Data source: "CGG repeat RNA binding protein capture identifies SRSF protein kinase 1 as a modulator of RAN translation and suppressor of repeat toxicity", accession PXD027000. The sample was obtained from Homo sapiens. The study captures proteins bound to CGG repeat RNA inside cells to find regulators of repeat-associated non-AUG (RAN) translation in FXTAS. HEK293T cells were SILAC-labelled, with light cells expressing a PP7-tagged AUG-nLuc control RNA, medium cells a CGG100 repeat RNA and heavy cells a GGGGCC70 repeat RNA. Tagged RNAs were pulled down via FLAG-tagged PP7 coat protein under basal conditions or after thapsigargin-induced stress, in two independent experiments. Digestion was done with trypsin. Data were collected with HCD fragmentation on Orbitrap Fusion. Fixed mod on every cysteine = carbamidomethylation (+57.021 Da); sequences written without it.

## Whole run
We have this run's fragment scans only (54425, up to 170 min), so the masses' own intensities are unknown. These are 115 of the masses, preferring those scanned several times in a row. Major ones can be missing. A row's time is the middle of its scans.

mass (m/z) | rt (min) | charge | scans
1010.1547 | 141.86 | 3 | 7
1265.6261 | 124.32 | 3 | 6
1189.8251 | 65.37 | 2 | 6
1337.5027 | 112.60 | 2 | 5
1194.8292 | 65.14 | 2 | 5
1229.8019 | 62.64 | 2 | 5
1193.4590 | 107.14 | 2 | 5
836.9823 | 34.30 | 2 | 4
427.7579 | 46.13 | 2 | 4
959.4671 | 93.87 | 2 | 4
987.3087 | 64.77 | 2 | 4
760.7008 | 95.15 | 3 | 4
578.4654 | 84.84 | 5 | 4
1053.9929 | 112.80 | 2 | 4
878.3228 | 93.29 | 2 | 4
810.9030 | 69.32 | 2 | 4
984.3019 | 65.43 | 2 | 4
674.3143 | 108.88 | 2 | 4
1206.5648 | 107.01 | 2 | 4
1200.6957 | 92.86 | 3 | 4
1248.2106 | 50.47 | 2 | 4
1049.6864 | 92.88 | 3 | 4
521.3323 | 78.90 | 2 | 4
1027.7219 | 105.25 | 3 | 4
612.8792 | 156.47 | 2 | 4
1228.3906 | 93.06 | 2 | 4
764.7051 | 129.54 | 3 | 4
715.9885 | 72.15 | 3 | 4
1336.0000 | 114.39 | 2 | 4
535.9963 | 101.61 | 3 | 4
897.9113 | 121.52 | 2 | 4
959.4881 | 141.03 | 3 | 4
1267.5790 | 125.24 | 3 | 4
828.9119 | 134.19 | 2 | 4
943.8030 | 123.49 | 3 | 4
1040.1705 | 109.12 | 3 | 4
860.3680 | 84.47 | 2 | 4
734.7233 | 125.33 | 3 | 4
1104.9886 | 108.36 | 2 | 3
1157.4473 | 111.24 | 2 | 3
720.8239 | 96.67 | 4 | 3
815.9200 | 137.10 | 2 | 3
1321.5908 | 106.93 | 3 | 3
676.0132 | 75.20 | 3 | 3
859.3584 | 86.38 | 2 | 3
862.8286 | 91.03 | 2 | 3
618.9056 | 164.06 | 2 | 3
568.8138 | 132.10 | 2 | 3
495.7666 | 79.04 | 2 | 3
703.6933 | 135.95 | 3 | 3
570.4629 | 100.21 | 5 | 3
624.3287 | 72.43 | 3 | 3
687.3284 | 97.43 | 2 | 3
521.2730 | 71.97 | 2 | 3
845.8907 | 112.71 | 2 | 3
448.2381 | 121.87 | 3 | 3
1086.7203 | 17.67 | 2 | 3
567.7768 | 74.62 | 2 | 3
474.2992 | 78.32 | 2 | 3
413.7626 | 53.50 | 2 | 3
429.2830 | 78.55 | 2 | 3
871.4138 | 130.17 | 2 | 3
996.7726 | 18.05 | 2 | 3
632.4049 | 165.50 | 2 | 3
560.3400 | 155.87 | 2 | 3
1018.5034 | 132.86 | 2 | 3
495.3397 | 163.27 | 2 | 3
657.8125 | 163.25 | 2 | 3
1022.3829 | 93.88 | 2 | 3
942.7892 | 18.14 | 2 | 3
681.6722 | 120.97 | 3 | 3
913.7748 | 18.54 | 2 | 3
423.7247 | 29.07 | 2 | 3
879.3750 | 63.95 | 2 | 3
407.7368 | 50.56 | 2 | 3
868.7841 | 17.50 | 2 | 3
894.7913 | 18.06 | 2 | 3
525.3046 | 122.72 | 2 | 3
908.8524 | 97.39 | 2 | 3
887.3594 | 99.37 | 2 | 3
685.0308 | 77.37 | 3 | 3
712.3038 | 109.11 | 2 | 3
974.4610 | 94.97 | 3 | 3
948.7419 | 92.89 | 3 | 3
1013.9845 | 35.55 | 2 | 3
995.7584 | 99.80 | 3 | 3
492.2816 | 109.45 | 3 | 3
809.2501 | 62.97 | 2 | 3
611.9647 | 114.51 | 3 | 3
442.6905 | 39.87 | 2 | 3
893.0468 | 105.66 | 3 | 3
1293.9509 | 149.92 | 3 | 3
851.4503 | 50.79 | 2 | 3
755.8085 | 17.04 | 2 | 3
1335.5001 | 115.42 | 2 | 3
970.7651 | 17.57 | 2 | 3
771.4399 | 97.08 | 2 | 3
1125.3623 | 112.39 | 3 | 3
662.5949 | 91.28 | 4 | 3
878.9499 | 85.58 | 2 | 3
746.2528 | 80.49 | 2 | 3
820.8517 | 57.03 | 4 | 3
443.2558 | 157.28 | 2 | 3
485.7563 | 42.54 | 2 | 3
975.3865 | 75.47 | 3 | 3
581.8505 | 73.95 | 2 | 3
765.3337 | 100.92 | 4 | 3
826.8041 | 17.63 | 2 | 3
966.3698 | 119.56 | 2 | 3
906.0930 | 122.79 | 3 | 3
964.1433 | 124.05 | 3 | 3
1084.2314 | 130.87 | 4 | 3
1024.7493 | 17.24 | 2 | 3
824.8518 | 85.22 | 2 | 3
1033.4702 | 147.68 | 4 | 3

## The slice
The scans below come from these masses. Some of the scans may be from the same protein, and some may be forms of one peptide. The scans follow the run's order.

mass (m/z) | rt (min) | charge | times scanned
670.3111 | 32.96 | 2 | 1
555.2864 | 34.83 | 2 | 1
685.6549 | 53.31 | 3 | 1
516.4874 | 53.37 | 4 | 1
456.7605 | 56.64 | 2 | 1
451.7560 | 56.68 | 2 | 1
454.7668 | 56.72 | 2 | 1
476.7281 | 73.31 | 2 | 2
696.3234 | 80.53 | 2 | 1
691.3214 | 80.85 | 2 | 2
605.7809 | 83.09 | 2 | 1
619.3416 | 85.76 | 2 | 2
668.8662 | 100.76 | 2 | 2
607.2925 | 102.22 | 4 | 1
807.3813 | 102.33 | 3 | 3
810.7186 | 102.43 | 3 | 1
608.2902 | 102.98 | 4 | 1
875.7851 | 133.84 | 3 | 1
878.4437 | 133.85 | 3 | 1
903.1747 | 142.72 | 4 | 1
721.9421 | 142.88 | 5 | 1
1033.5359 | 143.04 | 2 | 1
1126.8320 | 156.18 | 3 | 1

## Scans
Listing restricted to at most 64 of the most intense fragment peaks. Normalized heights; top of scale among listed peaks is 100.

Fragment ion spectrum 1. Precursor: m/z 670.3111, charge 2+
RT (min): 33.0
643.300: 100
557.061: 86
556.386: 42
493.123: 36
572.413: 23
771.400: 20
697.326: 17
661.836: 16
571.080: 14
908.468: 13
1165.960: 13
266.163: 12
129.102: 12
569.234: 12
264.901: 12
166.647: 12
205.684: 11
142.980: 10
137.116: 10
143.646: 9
Peak labels: 643.300 [y5], 771.400 [y6], 697.326 [b6], 908.468 [y7], 569.234 [b5]
Match: STQDHKPCNPR
Chance of being right: 0.85
Other candidates: another sequence or form (confidence 0.15)

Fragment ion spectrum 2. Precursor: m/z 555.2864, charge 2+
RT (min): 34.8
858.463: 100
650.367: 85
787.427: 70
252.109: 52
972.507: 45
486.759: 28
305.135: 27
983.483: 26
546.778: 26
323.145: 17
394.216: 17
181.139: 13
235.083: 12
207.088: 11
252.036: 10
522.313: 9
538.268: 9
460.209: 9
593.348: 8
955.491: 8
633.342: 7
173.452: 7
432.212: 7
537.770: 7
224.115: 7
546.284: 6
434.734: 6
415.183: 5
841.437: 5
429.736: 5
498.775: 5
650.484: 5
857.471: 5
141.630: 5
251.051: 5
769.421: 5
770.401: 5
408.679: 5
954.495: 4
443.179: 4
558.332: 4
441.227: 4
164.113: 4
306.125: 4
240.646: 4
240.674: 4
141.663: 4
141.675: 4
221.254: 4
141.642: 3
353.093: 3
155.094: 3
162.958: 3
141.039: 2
Peak labels: 858.463 [y9], 650.367 [y7], 787.427 [y8], 252.109 [b2], 972.507 [y10], 486.759 [y10^2], 305.135 [b3-18], 546.778 [precursor-17^2], 323.145 [b3], 394.216 [y8^2], 181.139 [y1], 235.083 [b2-17], 522.313 [y5], 460.209 [b4], 593.348 [y6], 633.342 [y7-17], 432.212 [a4], 224.115 [a2], 546.284 [precursor-18^2], 841.437 [y9-17], 429.736 [y9^2], 770.401 [y8-17], 408.679 [b9^2], 443.179 [b4-17], 164.113 [y1-17]
Match: HNAHGAGNGLR(+6.02)
Chance of being right: 0.99
Other candidates: n/a

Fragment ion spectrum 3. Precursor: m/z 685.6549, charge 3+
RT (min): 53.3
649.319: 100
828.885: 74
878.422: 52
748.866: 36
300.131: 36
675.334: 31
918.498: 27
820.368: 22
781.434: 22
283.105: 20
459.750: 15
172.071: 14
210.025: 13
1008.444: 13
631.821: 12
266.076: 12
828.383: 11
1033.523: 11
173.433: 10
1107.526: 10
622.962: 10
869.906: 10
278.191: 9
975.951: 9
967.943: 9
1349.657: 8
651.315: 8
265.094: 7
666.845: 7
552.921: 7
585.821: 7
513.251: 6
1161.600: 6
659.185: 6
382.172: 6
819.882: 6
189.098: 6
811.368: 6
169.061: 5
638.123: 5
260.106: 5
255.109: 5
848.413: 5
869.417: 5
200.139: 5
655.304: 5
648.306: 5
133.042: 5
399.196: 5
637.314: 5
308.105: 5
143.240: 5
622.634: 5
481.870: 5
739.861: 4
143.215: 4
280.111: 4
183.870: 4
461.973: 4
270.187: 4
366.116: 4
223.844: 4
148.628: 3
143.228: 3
Peak labels: 649.319 [y5], 828.885 [y13^2], 878.422 [y14^2], 748.866 [y12^2], 300.131 [b3], 675.334 [y11^2], 918.498 [y7], 820.368 [y13-17^2], 781.434 [y6], 283.105 [b3-17], 459.750 [y7^2], 172.071 [b2], 631.821 [y10^2], 1033.523 [y8], 869.906 [y14-17^2], 278.191 [y2], 1349.657 [y11], 1161.600 [y9], 382.172 [b4-17], 819.882 [y13-18^2], 260.106 [internal VC], 869.417 [y14-18^2], 133.042 [immonium C(cam)], 399.196 [b4], 308.105 [internal CF], 739.861 [y12-18^2], 280.111 [internal CF-28], 270.187 [internal HK(+4.03)]
Match: NGQVCFSTQDHK(+4.03)PCNPR(+6.02)
Chance of being right: 0.99
Other candidates: n/a

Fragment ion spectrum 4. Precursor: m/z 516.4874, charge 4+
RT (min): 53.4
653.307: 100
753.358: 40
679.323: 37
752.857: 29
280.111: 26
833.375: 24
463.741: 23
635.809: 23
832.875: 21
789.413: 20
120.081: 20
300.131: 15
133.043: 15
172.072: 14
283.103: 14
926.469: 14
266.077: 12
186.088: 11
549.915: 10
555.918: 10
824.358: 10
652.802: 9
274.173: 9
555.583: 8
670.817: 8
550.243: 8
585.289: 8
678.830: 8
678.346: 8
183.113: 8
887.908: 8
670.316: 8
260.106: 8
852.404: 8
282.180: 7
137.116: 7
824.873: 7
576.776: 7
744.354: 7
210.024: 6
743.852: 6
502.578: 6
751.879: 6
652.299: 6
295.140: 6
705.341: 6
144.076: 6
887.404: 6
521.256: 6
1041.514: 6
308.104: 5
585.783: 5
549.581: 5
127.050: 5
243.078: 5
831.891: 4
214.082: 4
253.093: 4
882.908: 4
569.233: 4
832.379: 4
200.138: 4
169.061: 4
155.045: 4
Against scan 3, the neutral mass is about 7.98 Da heavier. Recurring here: that scan's b2 and b3. Moved by the same mass, divided by the ion's charge: that scan's y6 to 789.413, y7 to 926.469, y7^2 to 463.741, y8 to 1041.514, y10^2 to 635.809.
Peak labels: 653.307 [y5], 753.358 [y12^2 13C], 679.323 [y11^2], 752.857 [y12^2], 280.111 [internal CF-28], 833.375 [y13^2 13C], 463.741 [y7^2], 635.809 [y10^2], 832.875 [y13^2], 789.413 [y6], 120.081 [immonium F], 300.131 [b3], 133.043 [immonium C(cam)], 172.072 [b2], 283.103 [b3-17], 926.469 [y7], 186.088 [internal GQ], 555.918 [y13^3 13C], 824.358 [y13-17^2], 274.173 [internal HK(+8.01)], 555.583 [y13^3], 670.817 [y11-17^2], 585.289 [y9^2], 670.316 [y11-18^2], 260.106 [internal VC], 282.180 [y2], 576.776 [y9-17^2], 744.354 [y12-17^2], 743.852 [y12-18^2], 144.076 [a2], 521.256 [y8^2], 1041.514 [y8], 308.104 [internal CF], 253.093 [internal DH], 155.045 [b2-17]
Match: NGQVCFSTQDHK(+8.01)PCNPR(+10.01)
Chance of being right: 0.99
Other candidates: n/a

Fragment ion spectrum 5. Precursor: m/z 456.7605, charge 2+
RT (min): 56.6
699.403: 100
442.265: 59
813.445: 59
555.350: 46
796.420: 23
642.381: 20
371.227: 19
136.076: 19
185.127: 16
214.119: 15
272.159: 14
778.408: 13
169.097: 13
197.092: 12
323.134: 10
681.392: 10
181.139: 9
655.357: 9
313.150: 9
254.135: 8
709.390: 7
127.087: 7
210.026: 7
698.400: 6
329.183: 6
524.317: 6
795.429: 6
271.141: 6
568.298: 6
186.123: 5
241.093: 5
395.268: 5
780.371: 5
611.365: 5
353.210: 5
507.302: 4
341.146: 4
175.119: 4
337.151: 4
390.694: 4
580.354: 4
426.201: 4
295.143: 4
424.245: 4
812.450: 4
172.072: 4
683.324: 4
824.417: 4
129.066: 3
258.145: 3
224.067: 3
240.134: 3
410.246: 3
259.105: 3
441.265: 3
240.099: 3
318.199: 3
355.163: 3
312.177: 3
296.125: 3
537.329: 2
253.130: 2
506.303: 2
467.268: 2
Peak labels: 699.403 [y7], 442.265 [y4], 813.445 [y8], 555.350 [y5], 796.420 [y8-17], 642.381 [y6], 371.227 [y3], 185.127 [y1], 214.119 [b2], 272.159 [y2], 197.092 [b2-17], 681.392 [y7-18], 329.183 [internal GSLA], 795.429 [y8-18], 271.141 [b3], 186.123 [a2], 241.093 [internal NGS-18], 341.146 [b4-17], 172.072 [internal NG], 258.145 [internal GSL], 240.134 [internal GSL-18], 259.105 [internal NGS], 253.130 [b3-18]
Match: VNGSLAVSR(+10.01)
Chance of being right: 0.99
Other candidates: n/a

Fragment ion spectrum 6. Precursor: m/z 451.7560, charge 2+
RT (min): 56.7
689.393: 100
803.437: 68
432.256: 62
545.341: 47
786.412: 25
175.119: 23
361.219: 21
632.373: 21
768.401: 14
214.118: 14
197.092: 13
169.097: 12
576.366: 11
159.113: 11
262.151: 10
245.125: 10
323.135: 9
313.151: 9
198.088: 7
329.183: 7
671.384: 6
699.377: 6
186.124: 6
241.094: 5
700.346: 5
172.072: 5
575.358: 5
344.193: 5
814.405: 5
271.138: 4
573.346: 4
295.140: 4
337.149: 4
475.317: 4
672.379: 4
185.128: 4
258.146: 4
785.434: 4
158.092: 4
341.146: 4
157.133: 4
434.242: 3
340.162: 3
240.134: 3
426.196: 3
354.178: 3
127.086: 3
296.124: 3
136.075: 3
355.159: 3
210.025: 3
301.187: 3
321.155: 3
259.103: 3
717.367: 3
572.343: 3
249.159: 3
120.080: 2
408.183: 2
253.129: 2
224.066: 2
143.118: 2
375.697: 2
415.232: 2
Against scan 5, this peptide measures about 10.01 Da lighter. Shared peaks include that scan's b2 and b3. Moved by the same mass: scan 5's y1 to 175.119, y2 to 262.151, y3 to 361.219, y4 to 432.256, y5 to 545.341.
Peak labels: 689.393 [y7], 803.437 [y8], 432.256 [y4], 545.341 [y5], 786.412 [y8-17], 175.119 [y1], 361.219 [y3], 632.373 [y6], 214.118 [b2], 197.092 [b2-17], 262.151 [y2], 245.125 [y2-17], 329.183 [internal GSLA], 671.384 [y7-18], 186.124 [a2], 241.094 [internal NGS-18], 172.072 [internal NG], 344.193 [y3-17], 271.138 [b3], 185.128 [internal LA], 258.146 [internal GSL], 158.092 [y1-17], 341.146 [b4-17], 157.133 [internal LA-28], 340.162 [b4-18], 240.134 [internal GSL-18], 259.103 [internal NGS], 253.129 [b3-18], 415.232 [y4-17]
Match: VNGSLAVSR
Chance of being right: 0.99
Other candidates: n/a

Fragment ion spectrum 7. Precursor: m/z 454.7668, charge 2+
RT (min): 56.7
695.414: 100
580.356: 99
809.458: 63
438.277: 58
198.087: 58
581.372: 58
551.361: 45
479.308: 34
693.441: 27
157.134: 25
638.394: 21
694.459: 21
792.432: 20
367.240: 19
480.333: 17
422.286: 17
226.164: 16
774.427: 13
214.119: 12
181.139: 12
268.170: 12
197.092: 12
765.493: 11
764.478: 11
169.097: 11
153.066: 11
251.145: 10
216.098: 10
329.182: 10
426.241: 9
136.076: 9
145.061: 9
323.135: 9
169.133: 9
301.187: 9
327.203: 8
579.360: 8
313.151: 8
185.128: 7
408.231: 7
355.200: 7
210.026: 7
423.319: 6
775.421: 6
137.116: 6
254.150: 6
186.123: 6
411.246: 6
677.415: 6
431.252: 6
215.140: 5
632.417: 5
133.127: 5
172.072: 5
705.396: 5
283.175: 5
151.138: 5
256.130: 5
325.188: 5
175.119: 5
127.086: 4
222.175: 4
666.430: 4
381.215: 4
Against scan 6, the neutral mass is about 6.02 Da heavier. Shared peaks include that scan's b2. Shifted by that mass: scan 6's y1 to 181.139, y2 to 268.170, y3 to 367.240, y4 to 438.277, y5 to 551.361.
Peak labels: 695.414 [y7], 809.458 [y8], 438.277 [y4], 551.361 [y5], 638.394 [y6], 792.432 [y8-17], 367.240 [y3], 214.119 [b2], 181.139 [y1], 268.170 [y2], 197.092 [b2-17], 251.145 [y2-17], 329.182 [internal GSLA], 186.123 [a2]
Match: VNGSLAVSR(+6.02)
Chance of being right: 0.99
Other candidates: n/a

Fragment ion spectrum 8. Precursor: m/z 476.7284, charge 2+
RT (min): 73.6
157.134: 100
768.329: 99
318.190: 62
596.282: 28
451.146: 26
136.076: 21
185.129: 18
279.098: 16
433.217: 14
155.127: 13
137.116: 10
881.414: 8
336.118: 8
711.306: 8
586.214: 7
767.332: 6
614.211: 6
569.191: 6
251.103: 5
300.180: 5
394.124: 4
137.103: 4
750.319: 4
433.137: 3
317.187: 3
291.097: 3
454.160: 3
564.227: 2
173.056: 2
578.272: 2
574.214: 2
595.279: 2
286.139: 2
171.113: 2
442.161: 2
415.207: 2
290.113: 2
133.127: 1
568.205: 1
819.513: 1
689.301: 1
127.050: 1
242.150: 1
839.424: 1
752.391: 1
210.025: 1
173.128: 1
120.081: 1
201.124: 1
Peak labels: 157.134 [a2], 768.329 [y6], 318.190 [y2], 596.282 [y4], 451.146 [internal GDYD], 136.076 [immonium Y], 185.129 [b2], 279.098 [internal DY], 433.217 [y3], 155.127 [y1], 137.116 [y1-18], 881.414 [y7], 336.118 [internal GDY], 711.306 [y5], 251.103 [internal DY-28], 300.180 [y2-18], 394.124 [internal DYD], 750.319 [y6-18], 173.056 [internal GD], 578.272 [y4-18], 286.139 [internal LGD], 171.113 [internal LG], 442.161 [internal YDY], 415.207 [y3-18], 242.150 [b3]
Match: ALGDYDYK(+8.01)
Chance of being right: 0.99
Other candidates: n/a

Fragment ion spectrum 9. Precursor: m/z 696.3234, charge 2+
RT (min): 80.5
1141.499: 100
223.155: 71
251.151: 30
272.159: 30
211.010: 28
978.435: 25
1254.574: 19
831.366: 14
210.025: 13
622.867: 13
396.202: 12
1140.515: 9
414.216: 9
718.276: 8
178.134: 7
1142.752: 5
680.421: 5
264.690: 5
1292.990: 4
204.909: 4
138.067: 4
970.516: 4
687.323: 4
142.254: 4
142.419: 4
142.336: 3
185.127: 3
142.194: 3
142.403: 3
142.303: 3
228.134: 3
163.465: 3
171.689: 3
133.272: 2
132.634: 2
Peak labels: 1141.499 [y9], 223.155 [a2], 251.151 [b2], 272.159 [y2], 978.435 [y8], 1254.574 [y10], 831.366 [y7], 396.202 [b3-18], 414.216 [b3], 718.276 [y6], 687.323 [precursor-18^2], 185.127 [y1], 228.134 [internal IN]
Match: HIYFINCGDSR(+10.01)
Chance of being right: 0.99
Other candidates: n/a

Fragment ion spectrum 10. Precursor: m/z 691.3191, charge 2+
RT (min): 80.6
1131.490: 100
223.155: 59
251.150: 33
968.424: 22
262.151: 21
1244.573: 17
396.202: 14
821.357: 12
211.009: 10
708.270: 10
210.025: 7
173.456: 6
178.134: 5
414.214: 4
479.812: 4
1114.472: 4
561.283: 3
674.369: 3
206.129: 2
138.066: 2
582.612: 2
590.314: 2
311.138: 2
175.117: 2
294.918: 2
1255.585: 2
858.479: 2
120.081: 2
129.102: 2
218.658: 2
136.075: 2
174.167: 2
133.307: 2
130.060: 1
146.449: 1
Compared with scan 9, the neutral mass is about 10.01 Da lighter. The peaks in common include scan 9's b2 and b3. Moved by the same mass: scan 9's y1 to 175.117, y2 to 262.151, y6 to 708.270, y7 to 821.357, y8 to 968.424.
Peak labels: 1131.490 [y9], 223.155 [a2], 251.150 [b2], 968.424 [y8], 262.151 [y2], 1244.573 [y10], 396.202 [b3-18], 821.357 [y7], 708.270 [y6], 414.214 [b3], 1114.472 [y9-17], 561.283 [b4], 674.369 [b5], 311.138 [internal YF], 175.117 [y1], 120.081 [immonium F], 136.075 [immonium Y]
Match: HIYFINCGDSR
Chance of being right: 0.99
Other candidates: n/a

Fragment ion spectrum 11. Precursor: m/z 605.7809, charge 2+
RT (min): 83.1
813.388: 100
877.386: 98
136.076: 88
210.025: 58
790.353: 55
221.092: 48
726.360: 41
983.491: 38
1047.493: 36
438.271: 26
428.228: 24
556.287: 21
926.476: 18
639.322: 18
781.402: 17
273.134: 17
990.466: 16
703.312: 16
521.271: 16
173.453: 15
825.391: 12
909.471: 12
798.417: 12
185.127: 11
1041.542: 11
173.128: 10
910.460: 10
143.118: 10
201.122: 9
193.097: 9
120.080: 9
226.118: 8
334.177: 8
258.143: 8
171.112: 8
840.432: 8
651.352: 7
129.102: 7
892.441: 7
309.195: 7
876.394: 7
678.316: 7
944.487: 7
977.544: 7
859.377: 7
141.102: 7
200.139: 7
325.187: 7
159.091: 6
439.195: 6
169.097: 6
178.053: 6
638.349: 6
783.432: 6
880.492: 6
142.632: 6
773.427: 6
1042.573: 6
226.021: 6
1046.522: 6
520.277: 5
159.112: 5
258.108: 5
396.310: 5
Peak labels: 813.388 [y7-64], 877.386 [y7], 136.076 [immonium Y], 790.353 [y6], 221.092 [b2], 726.360 [y6-64], 983.491 [y9-64], 1047.493 [y9], 428.228 [y3], 556.287 [y4], 926.476 [y8-64], 639.322 [y5-64], 990.466 [y8], 185.127 [y1], 173.128 [internal LS-28], 143.118 [internal GL-28], 201.122 [internal LS], 193.097 [a2], 334.177 [b3], 258.143 [internal GLS], 171.112 [internal GL], 859.377 [y7-18], 159.091 [immonium W], 439.195 [y7^2]
Match: YGLSSM(+15.99)QGWR(+10.01)
Chance of being right: 0.99
Other candidates: n/a

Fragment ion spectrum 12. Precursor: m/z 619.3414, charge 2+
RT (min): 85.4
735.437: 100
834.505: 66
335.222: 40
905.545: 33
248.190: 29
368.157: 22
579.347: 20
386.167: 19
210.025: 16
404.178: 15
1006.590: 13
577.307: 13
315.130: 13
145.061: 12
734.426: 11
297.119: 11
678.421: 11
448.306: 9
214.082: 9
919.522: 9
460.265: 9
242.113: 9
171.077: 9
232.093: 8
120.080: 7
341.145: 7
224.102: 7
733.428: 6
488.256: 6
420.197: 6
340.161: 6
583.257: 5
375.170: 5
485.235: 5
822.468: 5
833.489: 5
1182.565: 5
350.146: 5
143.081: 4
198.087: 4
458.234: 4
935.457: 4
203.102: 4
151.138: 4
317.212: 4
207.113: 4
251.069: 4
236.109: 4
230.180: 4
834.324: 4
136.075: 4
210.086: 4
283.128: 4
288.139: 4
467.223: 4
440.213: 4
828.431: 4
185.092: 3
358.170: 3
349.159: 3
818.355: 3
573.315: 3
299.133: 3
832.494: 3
Peak labels: 735.437 [y7], 834.505 [y8], 335.222 [y3], 905.545 [y9], 248.190 [y2], 579.347 [y5], 386.167 [b5-18], 404.178 [b5], 1006.590 [y10], 315.130 [b4-18], 145.061 [b2], 678.421 [y6], 448.306 [y4], 214.082 [b3-18], 232.093 [b3], 485.235 [b6-18], 151.138 [y1], 317.212 [y3-18], 230.180 [y2-18], 288.139 [internal GVM], 185.092 [internal SP]
Match: SGSTAVGVMISPK(+4.03)
Chance of being right: 0.99
Other candidates: n/a

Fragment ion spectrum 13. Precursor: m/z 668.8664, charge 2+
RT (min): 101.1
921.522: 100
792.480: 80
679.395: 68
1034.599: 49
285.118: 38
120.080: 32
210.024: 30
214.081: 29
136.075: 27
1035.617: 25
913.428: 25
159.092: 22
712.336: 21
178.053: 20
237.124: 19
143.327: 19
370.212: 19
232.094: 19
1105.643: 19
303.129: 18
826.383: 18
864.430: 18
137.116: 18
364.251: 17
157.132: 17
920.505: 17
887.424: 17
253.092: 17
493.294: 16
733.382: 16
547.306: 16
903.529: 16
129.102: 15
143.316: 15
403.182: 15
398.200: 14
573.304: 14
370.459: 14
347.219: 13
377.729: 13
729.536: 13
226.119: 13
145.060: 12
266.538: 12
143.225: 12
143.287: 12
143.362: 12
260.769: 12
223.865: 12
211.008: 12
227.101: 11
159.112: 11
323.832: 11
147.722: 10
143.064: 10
Peak labels: 921.522 [y8], 792.480 [y7], 679.395 [y6], 1034.599 [y9], 285.118 [b4-18], 214.081 [b3-18], 232.094 [b3], 1105.643 [y10], 303.129 [b4], 364.251 [y3], 493.294 [y4], 145.060 [b2]
Match: SGSALELSVENVK(+4.03)
Chance of being right: 0.99
Other candidates: n/a

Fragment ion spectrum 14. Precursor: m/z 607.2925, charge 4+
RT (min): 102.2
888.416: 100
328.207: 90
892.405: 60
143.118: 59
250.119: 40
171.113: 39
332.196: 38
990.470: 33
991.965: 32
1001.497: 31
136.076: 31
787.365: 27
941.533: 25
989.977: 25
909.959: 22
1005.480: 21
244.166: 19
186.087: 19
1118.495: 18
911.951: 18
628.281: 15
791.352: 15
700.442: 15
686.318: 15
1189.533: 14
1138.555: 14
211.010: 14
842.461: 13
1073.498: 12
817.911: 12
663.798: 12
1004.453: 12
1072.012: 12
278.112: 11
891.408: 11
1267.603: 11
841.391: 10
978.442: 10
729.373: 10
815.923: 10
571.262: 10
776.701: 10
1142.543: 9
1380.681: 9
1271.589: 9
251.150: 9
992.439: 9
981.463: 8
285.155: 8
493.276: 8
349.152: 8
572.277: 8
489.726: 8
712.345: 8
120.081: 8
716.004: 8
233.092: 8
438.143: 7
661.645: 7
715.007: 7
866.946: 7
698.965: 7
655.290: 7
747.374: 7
Peak labels: 888.416 [y7], 328.207 [y2], 143.118 [a2], 250.119 [internal NY-28], 171.113 [b2], 1001.497 [y8], 136.076 [immonium Y], 787.365 [y6], 989.977 [y16^2], 909.959 [y15^2], 186.087 [internal AN], 686.318 [y5], 1138.555 [y9], 278.112 [internal NY], 1267.603 [y10], 815.923 [y13^2], 1142.543 [b10-17], 1380.681 [y11], 1271.589 [b11-17], 251.150 [internal HL], 981.463 [y16-17^2], 285.155 [b3], 493.276 [internal HLLE], 349.152 [internal ANY], 572.277 [y4], 120.081 [immonium F], 438.143 [internal NYC]
Match: VANYCSTHLLEHITTNEDFR(+6.02)
Chance of being right: 0.99
Other candidates: n/a

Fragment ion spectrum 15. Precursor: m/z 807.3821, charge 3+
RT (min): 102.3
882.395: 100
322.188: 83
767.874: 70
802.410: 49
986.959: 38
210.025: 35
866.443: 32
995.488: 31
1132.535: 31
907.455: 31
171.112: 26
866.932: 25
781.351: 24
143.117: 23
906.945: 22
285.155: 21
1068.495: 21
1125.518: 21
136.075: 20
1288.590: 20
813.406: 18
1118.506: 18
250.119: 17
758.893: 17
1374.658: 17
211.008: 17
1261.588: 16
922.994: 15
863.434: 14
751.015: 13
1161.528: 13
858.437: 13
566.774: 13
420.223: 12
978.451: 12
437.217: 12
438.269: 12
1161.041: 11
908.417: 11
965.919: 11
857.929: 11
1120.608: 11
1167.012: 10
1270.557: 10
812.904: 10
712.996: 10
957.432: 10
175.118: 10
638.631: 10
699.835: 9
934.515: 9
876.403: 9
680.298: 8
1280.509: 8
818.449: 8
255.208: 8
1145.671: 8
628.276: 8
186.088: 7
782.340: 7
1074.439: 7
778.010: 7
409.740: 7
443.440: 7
Compared with scan 14, this peptide measures about 6.02 Da lighter. Shared peaks include that scan's b2 and b3. Shifted by that mass: scan 14's y2 to 322.188, y5 to 680.298, y6 to 781.351, y7 to 882.395, y8 to 995.488.
Peak labels: 882.395 [y7], 322.188 [y2], 986.959 [y16^2], 995.488 [y8], 1132.535 [y9], 171.112 [b2], 781.351 [y6], 143.117 [a2], 906.945 [y15^2], 285.155 [b3], 1068.495 [y17^2], 1125.518 [y18^2], 136.075 [immonium Y], 1288.590 [b11], 813.406 [y13^2 13C], 1374.658 [y11], 1261.588 [y10], 863.434 [y14^2], 566.774 [y9^2], 978.451 [y8-17], 437.217 [y3], 1161.041 [y19^2], 812.904 [y13^2], 175.118 [y1], 680.298 [y5], 186.088 [internal AN]
Match: VANYCSTHLLEHITTNEDFR
Chance of being right: 0.99
Other candidates: n/a

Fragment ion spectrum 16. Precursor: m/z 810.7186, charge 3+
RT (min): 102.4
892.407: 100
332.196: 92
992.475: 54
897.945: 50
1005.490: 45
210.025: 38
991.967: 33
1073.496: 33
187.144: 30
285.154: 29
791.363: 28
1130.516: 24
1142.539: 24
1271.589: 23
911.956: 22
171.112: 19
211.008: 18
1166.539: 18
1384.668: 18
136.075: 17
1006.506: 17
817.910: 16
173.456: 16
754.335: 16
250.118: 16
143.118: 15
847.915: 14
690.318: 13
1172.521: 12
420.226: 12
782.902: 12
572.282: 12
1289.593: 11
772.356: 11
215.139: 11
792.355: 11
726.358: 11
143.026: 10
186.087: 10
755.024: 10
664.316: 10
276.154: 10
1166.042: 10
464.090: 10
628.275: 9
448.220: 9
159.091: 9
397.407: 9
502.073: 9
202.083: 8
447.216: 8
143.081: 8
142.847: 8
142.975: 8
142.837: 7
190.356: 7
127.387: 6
Against scan 15, this peptide measures about 10.01 Da heavier. Shared peaks include scan 15's b2 and b3. Shifted by that mass: scan 15's y2 to 332.196, y3 to 447.216, y5 to 690.318, y6 to 791.363, y7 to 892.407.
Peak labels: 892.407 [y7], 332.196 [y2], 992.475 [b17^2], 1005.490 [y8], 991.967 [y16^2], 1073.496 [y17^2], 187.144 [internal IT-28], 285.154 [b3], 791.363 [y6], 1130.516 [y18^2], 1142.539 [y9], 1271.589 [y10], 911.956 [y15^2], 171.112 [b2], 1166.539 [y19^2 13C], 1384.668 [y11], 136.075 [immonium Y], 817.910 [y13^2], 143.118 [a2], 690.318 [y5], 420.226 [a4], 215.139 [internal IT], 186.087 [internal AN], 1166.042 [y19^2], 448.220 [b4], 447.216 [y3]
Match: VANYCSTHLLEHITTNEDFR(+10.01)
Chance of being right: 0.99
Other candidates: n/a

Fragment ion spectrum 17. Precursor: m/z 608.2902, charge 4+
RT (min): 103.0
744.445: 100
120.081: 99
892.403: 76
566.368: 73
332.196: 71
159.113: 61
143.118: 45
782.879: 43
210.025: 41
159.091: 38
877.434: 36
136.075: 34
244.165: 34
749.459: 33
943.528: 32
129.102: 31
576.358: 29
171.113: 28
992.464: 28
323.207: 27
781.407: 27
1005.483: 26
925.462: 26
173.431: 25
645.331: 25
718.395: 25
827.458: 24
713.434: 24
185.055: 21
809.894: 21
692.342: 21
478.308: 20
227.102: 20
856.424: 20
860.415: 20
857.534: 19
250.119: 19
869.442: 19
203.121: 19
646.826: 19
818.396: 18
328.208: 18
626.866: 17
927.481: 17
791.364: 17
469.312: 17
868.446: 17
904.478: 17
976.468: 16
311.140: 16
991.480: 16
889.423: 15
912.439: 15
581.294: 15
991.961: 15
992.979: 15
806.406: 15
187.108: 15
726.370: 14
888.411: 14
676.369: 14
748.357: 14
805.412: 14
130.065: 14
Same neutral mass as scan 16, at another charge. Recurring here: that scan's b2, b17^2, y2, y6, y7, y8 and y16^2.
Peak labels: 120.081 [immonium F], 892.403 [y7], 332.196 [y2], 143.118 [a2], 136.075 [immonium Y], 171.113 [b2], 992.464 [b17^2], 1005.483 [y8], 791.364 [y6], 868.446 [y14^2], 991.961 [y16^2]
Match: VANYCSTHLLEHITTNEDFR(+10.01)
Chance of being right: 0.90
Other candidates: n/a

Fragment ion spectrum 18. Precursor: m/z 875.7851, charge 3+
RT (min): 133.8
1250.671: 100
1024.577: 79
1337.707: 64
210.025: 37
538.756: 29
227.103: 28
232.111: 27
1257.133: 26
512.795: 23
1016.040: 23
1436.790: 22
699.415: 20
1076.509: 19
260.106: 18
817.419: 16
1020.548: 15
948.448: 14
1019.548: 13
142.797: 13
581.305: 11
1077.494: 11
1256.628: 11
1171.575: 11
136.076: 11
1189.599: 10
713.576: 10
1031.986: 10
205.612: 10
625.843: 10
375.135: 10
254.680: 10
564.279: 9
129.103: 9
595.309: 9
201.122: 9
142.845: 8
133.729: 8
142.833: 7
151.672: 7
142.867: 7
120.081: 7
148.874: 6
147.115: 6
Peak labels: 1250.671 [y10], 1024.577 [y8], 1337.707 [y11], 538.756 [b10^2], 227.103 [internal PE], 232.111 [a2], 512.795 [y8^2], 1436.790 [y12], 699.415 [y5], 1076.509 [b10], 260.106 [b2], 948.448 [b9], 1171.575 [b11-18], 136.076 [immonium Y], 1189.599 [b11], 625.843 [y10^2], 375.135 [b3], 564.279 [b5], 595.309 [b11^2]
Match: CVDGK(+4.03)GPTEQLVSPEPEVYEILR(+6.02)
Chance of being right: 0.90
Other candidates: n/a

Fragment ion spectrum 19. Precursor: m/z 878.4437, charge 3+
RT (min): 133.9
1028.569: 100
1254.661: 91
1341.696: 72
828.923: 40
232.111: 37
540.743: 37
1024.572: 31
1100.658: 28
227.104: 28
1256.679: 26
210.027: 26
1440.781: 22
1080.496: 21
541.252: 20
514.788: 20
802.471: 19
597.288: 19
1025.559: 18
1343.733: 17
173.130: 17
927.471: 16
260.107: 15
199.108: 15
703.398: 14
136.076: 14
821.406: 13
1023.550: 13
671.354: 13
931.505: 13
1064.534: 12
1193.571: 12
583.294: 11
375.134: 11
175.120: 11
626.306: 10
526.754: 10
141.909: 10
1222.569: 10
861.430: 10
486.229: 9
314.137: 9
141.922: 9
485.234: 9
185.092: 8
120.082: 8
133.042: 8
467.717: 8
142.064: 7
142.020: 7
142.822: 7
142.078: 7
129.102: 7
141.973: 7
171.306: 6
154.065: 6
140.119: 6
Peak labels: 1028.569 [y8], 1254.661 [y10], 1341.696 [y11], 232.111 [a2], 540.743 [b10^2], 227.104 [internal PE], 1440.781 [y12], 1080.496 [b10], 514.788 [y8^2], 802.471 [y6], 597.288 [b11^2], 260.107 [b2], 199.108 [internal PT], 703.398 [y5], 136.076 [immonium Y], 671.354 [y11^2], 931.505 [y7], 1193.571 [b11], 375.134 [b3], 314.137 [internal SPE], 185.092 [internal SP], 133.042 [a1], 467.717 [b9-18^2]
Match: CVDGK(+8.01)GPTEQLVSPEPEVYEILR(+10.01)
Chance of being right: 0.90
Other candidates: n/a

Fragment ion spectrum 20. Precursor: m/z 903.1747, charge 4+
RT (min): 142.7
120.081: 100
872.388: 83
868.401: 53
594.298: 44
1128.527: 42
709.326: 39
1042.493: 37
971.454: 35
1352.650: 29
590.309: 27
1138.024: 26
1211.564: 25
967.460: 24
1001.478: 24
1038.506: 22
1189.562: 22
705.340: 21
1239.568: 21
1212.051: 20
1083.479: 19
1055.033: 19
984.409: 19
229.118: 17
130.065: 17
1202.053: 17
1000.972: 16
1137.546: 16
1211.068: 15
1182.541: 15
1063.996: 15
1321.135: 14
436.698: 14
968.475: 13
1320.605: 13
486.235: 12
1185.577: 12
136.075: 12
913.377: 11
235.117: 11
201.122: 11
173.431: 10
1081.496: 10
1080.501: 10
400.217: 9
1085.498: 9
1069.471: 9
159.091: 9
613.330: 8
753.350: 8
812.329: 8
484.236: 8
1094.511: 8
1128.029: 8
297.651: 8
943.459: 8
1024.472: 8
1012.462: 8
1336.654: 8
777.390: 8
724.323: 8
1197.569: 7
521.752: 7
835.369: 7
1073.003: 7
Peak labels: 120.081 [immonium F], 872.388 [y8], 594.298 [y6], 1128.527 [b21-18^2], 709.326 [y7], 1042.493 [y10], 971.454 [y9], 1352.650 [b13], 1211.564 [b22^2 13C], 1001.478 [b19^2 13C], 1189.562 [y11], 1239.568 [b12], 1083.479 [b10], 984.409 [b9], 229.118 [b2], 1202.053 [b22-18^2], 1000.972 [b19^2], 1211.068 [b22^2], 1182.541 [b11], 436.698 [y8^2], 486.235 [y9^2], 136.075 [immonium Y], 913.377 [b8], 235.117 [internal PH], 201.122 [a2], 400.217 [y4], 159.091 [immonium W], 753.350 [y20^3], 812.329 [b7], 1094.511 [b30^3], 297.651 [y6^2], 943.459 [b18^2], 1012.462 [y18^2], 521.752 [y10^2]
Match: VEMEDAHTAVVGIPHGLEDWSFFAVYDGHAGSR(+10.01)
Chance of being right: 0.99
Other candidates: n/a

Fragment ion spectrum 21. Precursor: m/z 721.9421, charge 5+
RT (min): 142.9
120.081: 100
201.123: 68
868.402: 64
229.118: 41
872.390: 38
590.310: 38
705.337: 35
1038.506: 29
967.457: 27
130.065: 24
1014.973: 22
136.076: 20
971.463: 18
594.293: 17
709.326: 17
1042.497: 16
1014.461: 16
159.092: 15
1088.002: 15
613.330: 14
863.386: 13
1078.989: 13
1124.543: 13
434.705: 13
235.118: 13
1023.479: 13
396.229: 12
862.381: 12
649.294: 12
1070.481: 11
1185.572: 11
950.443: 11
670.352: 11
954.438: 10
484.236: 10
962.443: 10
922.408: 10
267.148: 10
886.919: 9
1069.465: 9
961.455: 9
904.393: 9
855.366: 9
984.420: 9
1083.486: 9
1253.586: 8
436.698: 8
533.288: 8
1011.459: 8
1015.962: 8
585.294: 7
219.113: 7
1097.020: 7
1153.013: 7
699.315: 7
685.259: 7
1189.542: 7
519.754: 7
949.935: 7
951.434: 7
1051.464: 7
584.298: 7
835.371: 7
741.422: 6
Relative to scan 20, this peptide measures about 4.00 Da lighter. The peaks in common include that scan's b2, b9 and b10. Moved by the same mass, divided by the ion's charge: scan 20's y4 to 396.229, y6 to 590.310, y7 to 705.337, y8 to 868.402, y8^2 to 434.705.
Peak labels: 120.081 [immonium F], 201.123 [a2], 868.402 [y8], 229.118 [b2], 590.310 [y6], 705.337 [y7], 1038.506 [y10], 967.457 [y9], 136.076 [immonium Y], 159.092 [immonium W], 1078.989 [y19^2], 434.705 [y8^2], 235.118 [internal PH], 396.229 [y4], 649.294 [internal PHGLED], 1070.481 [y19-17^2], 1185.572 [y11], 950.443 [y9-17], 484.236 [y9^2], 267.148 [y5^2], 984.420 [b9], 1083.486 [b10], 1253.586 [y23-17^2], 533.288 [y5], 219.113 [internal FA], 519.754 [y10^2]
Match: VEMEDAHTAVVGIPHGLEDWSFFAVYDGHAGSR(+6.02)
Chance of being right: 0.90
Other candidates: n/a

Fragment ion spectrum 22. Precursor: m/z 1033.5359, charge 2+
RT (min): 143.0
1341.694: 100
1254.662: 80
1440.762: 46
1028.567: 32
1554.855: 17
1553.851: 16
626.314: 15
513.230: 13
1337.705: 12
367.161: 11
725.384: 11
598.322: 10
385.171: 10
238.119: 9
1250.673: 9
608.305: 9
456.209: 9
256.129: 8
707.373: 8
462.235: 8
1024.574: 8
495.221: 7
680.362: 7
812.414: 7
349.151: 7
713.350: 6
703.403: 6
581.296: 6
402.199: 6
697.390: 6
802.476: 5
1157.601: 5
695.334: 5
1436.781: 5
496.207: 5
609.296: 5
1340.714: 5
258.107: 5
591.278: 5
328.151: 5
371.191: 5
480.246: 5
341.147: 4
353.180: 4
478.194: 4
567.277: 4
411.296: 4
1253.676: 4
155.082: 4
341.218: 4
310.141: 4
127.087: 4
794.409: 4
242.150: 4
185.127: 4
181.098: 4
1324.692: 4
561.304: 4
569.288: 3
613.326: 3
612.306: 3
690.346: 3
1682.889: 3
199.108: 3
Compared with scan 19, the neutral mass is about 567.25 Da lighter. Recurring here: scan 19's y5, y6, y8, y10, y11 and y12. Shifted by that mass: scan 19's b11 to 626.314 (b6 here).
Peak labels: 1341.694 [y11], 1254.662 [y10], 1440.762 [y12], 1028.567 [y8], 1554.855 [y13 13C], 1553.851 [y13], 626.314 [b6], 513.230 [b5], 367.161 [b4-18], 725.384 [b7], 598.322 [a6], 385.171 [b4], 238.119 [b3-18], 608.305 [b6-18], 456.209 [internal PTEQ], 256.129 [b3], 707.373 [b7-18], 495.221 [b5-18], 812.414 [b8], 703.403 [y5], 697.390 [a7], 802.476 [y6], 1157.601 [y9], 496.207 [b5-17], 258.107 [internal EQ], 328.151 [internal PTE], 371.191 [internal EQL], 353.180 [internal EQL-18], 411.296 [y3], 155.082 [b2], 341.218 [internal QLV], 310.141 [internal PTE-18], 127.087 [a2], 794.409 [b8-18], 242.150 [internal QL], 185.127 [y1], 181.098 [internal PT-18], 199.108 [internal PT]
Match: GPTEQLVSPEPEVYEILR(+10.01)
Chance of being right: 0.99
Other candidates: n/a

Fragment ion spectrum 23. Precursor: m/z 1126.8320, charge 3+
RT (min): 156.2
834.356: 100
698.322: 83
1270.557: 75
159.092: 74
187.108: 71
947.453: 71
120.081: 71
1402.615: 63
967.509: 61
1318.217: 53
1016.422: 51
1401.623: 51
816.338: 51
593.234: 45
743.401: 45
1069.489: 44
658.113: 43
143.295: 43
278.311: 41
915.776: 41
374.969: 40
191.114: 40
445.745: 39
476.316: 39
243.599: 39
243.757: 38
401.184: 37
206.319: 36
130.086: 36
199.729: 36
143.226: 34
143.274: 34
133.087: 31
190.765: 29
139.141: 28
Peak labels: 834.356 [b7], 698.322 [y5], 1270.557 [y10], 159.092 [immonium W], 947.453 [b8], 120.081 [immonium F], 1402.615 [y11 13C], 1401.623 [y11], 816.338 [b7-18], 1069.489 [y8], 401.184 [internal WDV], 130.086 [y1-17]
Match: AEEDEFIILACDGIWDVMSNEELCEYVK selected as M+1
Chance of being right: 0.60
Other candidates: another sequence or form (confidence 0.40)

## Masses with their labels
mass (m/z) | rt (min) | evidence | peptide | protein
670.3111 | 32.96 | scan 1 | STQDHKPCNPR | PPM1B
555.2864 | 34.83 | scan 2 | HNAHGAGNGLR(+6.02) | PPM1B
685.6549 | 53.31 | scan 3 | NGQVCFSTQDHK(+4.03)PCNPR(+6.02) | PPM1B
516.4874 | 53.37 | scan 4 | NGQVCFSTQDHK(+8.01)PCNPR(+10.01) | PPM1B
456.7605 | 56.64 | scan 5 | VNGSLAVSR(+10.01) | PPM1B (or a close relative)
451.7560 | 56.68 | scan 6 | VNGSLAVSR | PPM1B (or a close relative)
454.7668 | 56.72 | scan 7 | VNGSLAVSR(+6.02) | PPM1B (or a close relative)
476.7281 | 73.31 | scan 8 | ALGDYDYK(+8.01) | PPM1B
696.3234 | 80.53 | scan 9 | HIYFINCGDSR(+10.01) | PPM1B
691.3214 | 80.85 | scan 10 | HIYFINCGDSR | PPM1B
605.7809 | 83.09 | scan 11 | YGLSSM(+15.99)QGWR(+10.01) | PPM1B (or a close relative)
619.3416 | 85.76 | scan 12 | SGSTAVGVMISPK(+4.03) | PPM1B
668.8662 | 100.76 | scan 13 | SGSALELSVENVK(+4.03) | PPM1B
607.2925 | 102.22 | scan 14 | VANYCSTHLLEHITTNEDFR(+6.02) | PPM1B
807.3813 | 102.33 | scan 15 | VANYCSTHLLEHITTNEDFR | PPM1B
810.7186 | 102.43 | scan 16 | VANYCSTHLLEHITTNEDFR(+10.01) | PPM1B
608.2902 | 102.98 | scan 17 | VANYCSTHLLEHITTNEDFR(+10.01) | PPM1B
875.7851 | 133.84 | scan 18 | CVDGK(+4.03)GPTEQLVSPEPEVYEILR(+6.02) | PPM1B
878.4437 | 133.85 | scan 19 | CVDGK(+8.01)GPTEQLVSPEPEVYEILR(+10.01) | PPM1B
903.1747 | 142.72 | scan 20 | VEMEDAHTAVVGIPHGLEDWSFFAVYDGHAGSR(+10.01) | PPM1B
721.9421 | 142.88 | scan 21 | VEMEDAHTAVVGIPHGLEDWSFFAVYDGHAGSR(+6.02) | PPM1B
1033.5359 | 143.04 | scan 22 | GPTEQLVSPEPEVYEILR(+10.01) | PPM1B
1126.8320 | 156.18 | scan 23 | AEEDEFIILACDGIWDVMSNEELCEYVK selected as M+1 (uncertain) | PPM1B, if the peptide is right

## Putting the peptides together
- Scans 1, 2, 3, 4, 5, 6, 7, 8, 9, 10, 11, 12, 13, 14, 15, 16, 17, 18, 19, 20, 21 and 22: 13 peptides of Protein phosphatase 1B (PPM1B, O75688). These scans cover residues 13-86, 91-103, 130-153, 159-175 and 192-231 of its 479 residues. 2 of the peptides could also come from a close relative. Scan 23 may belong here too.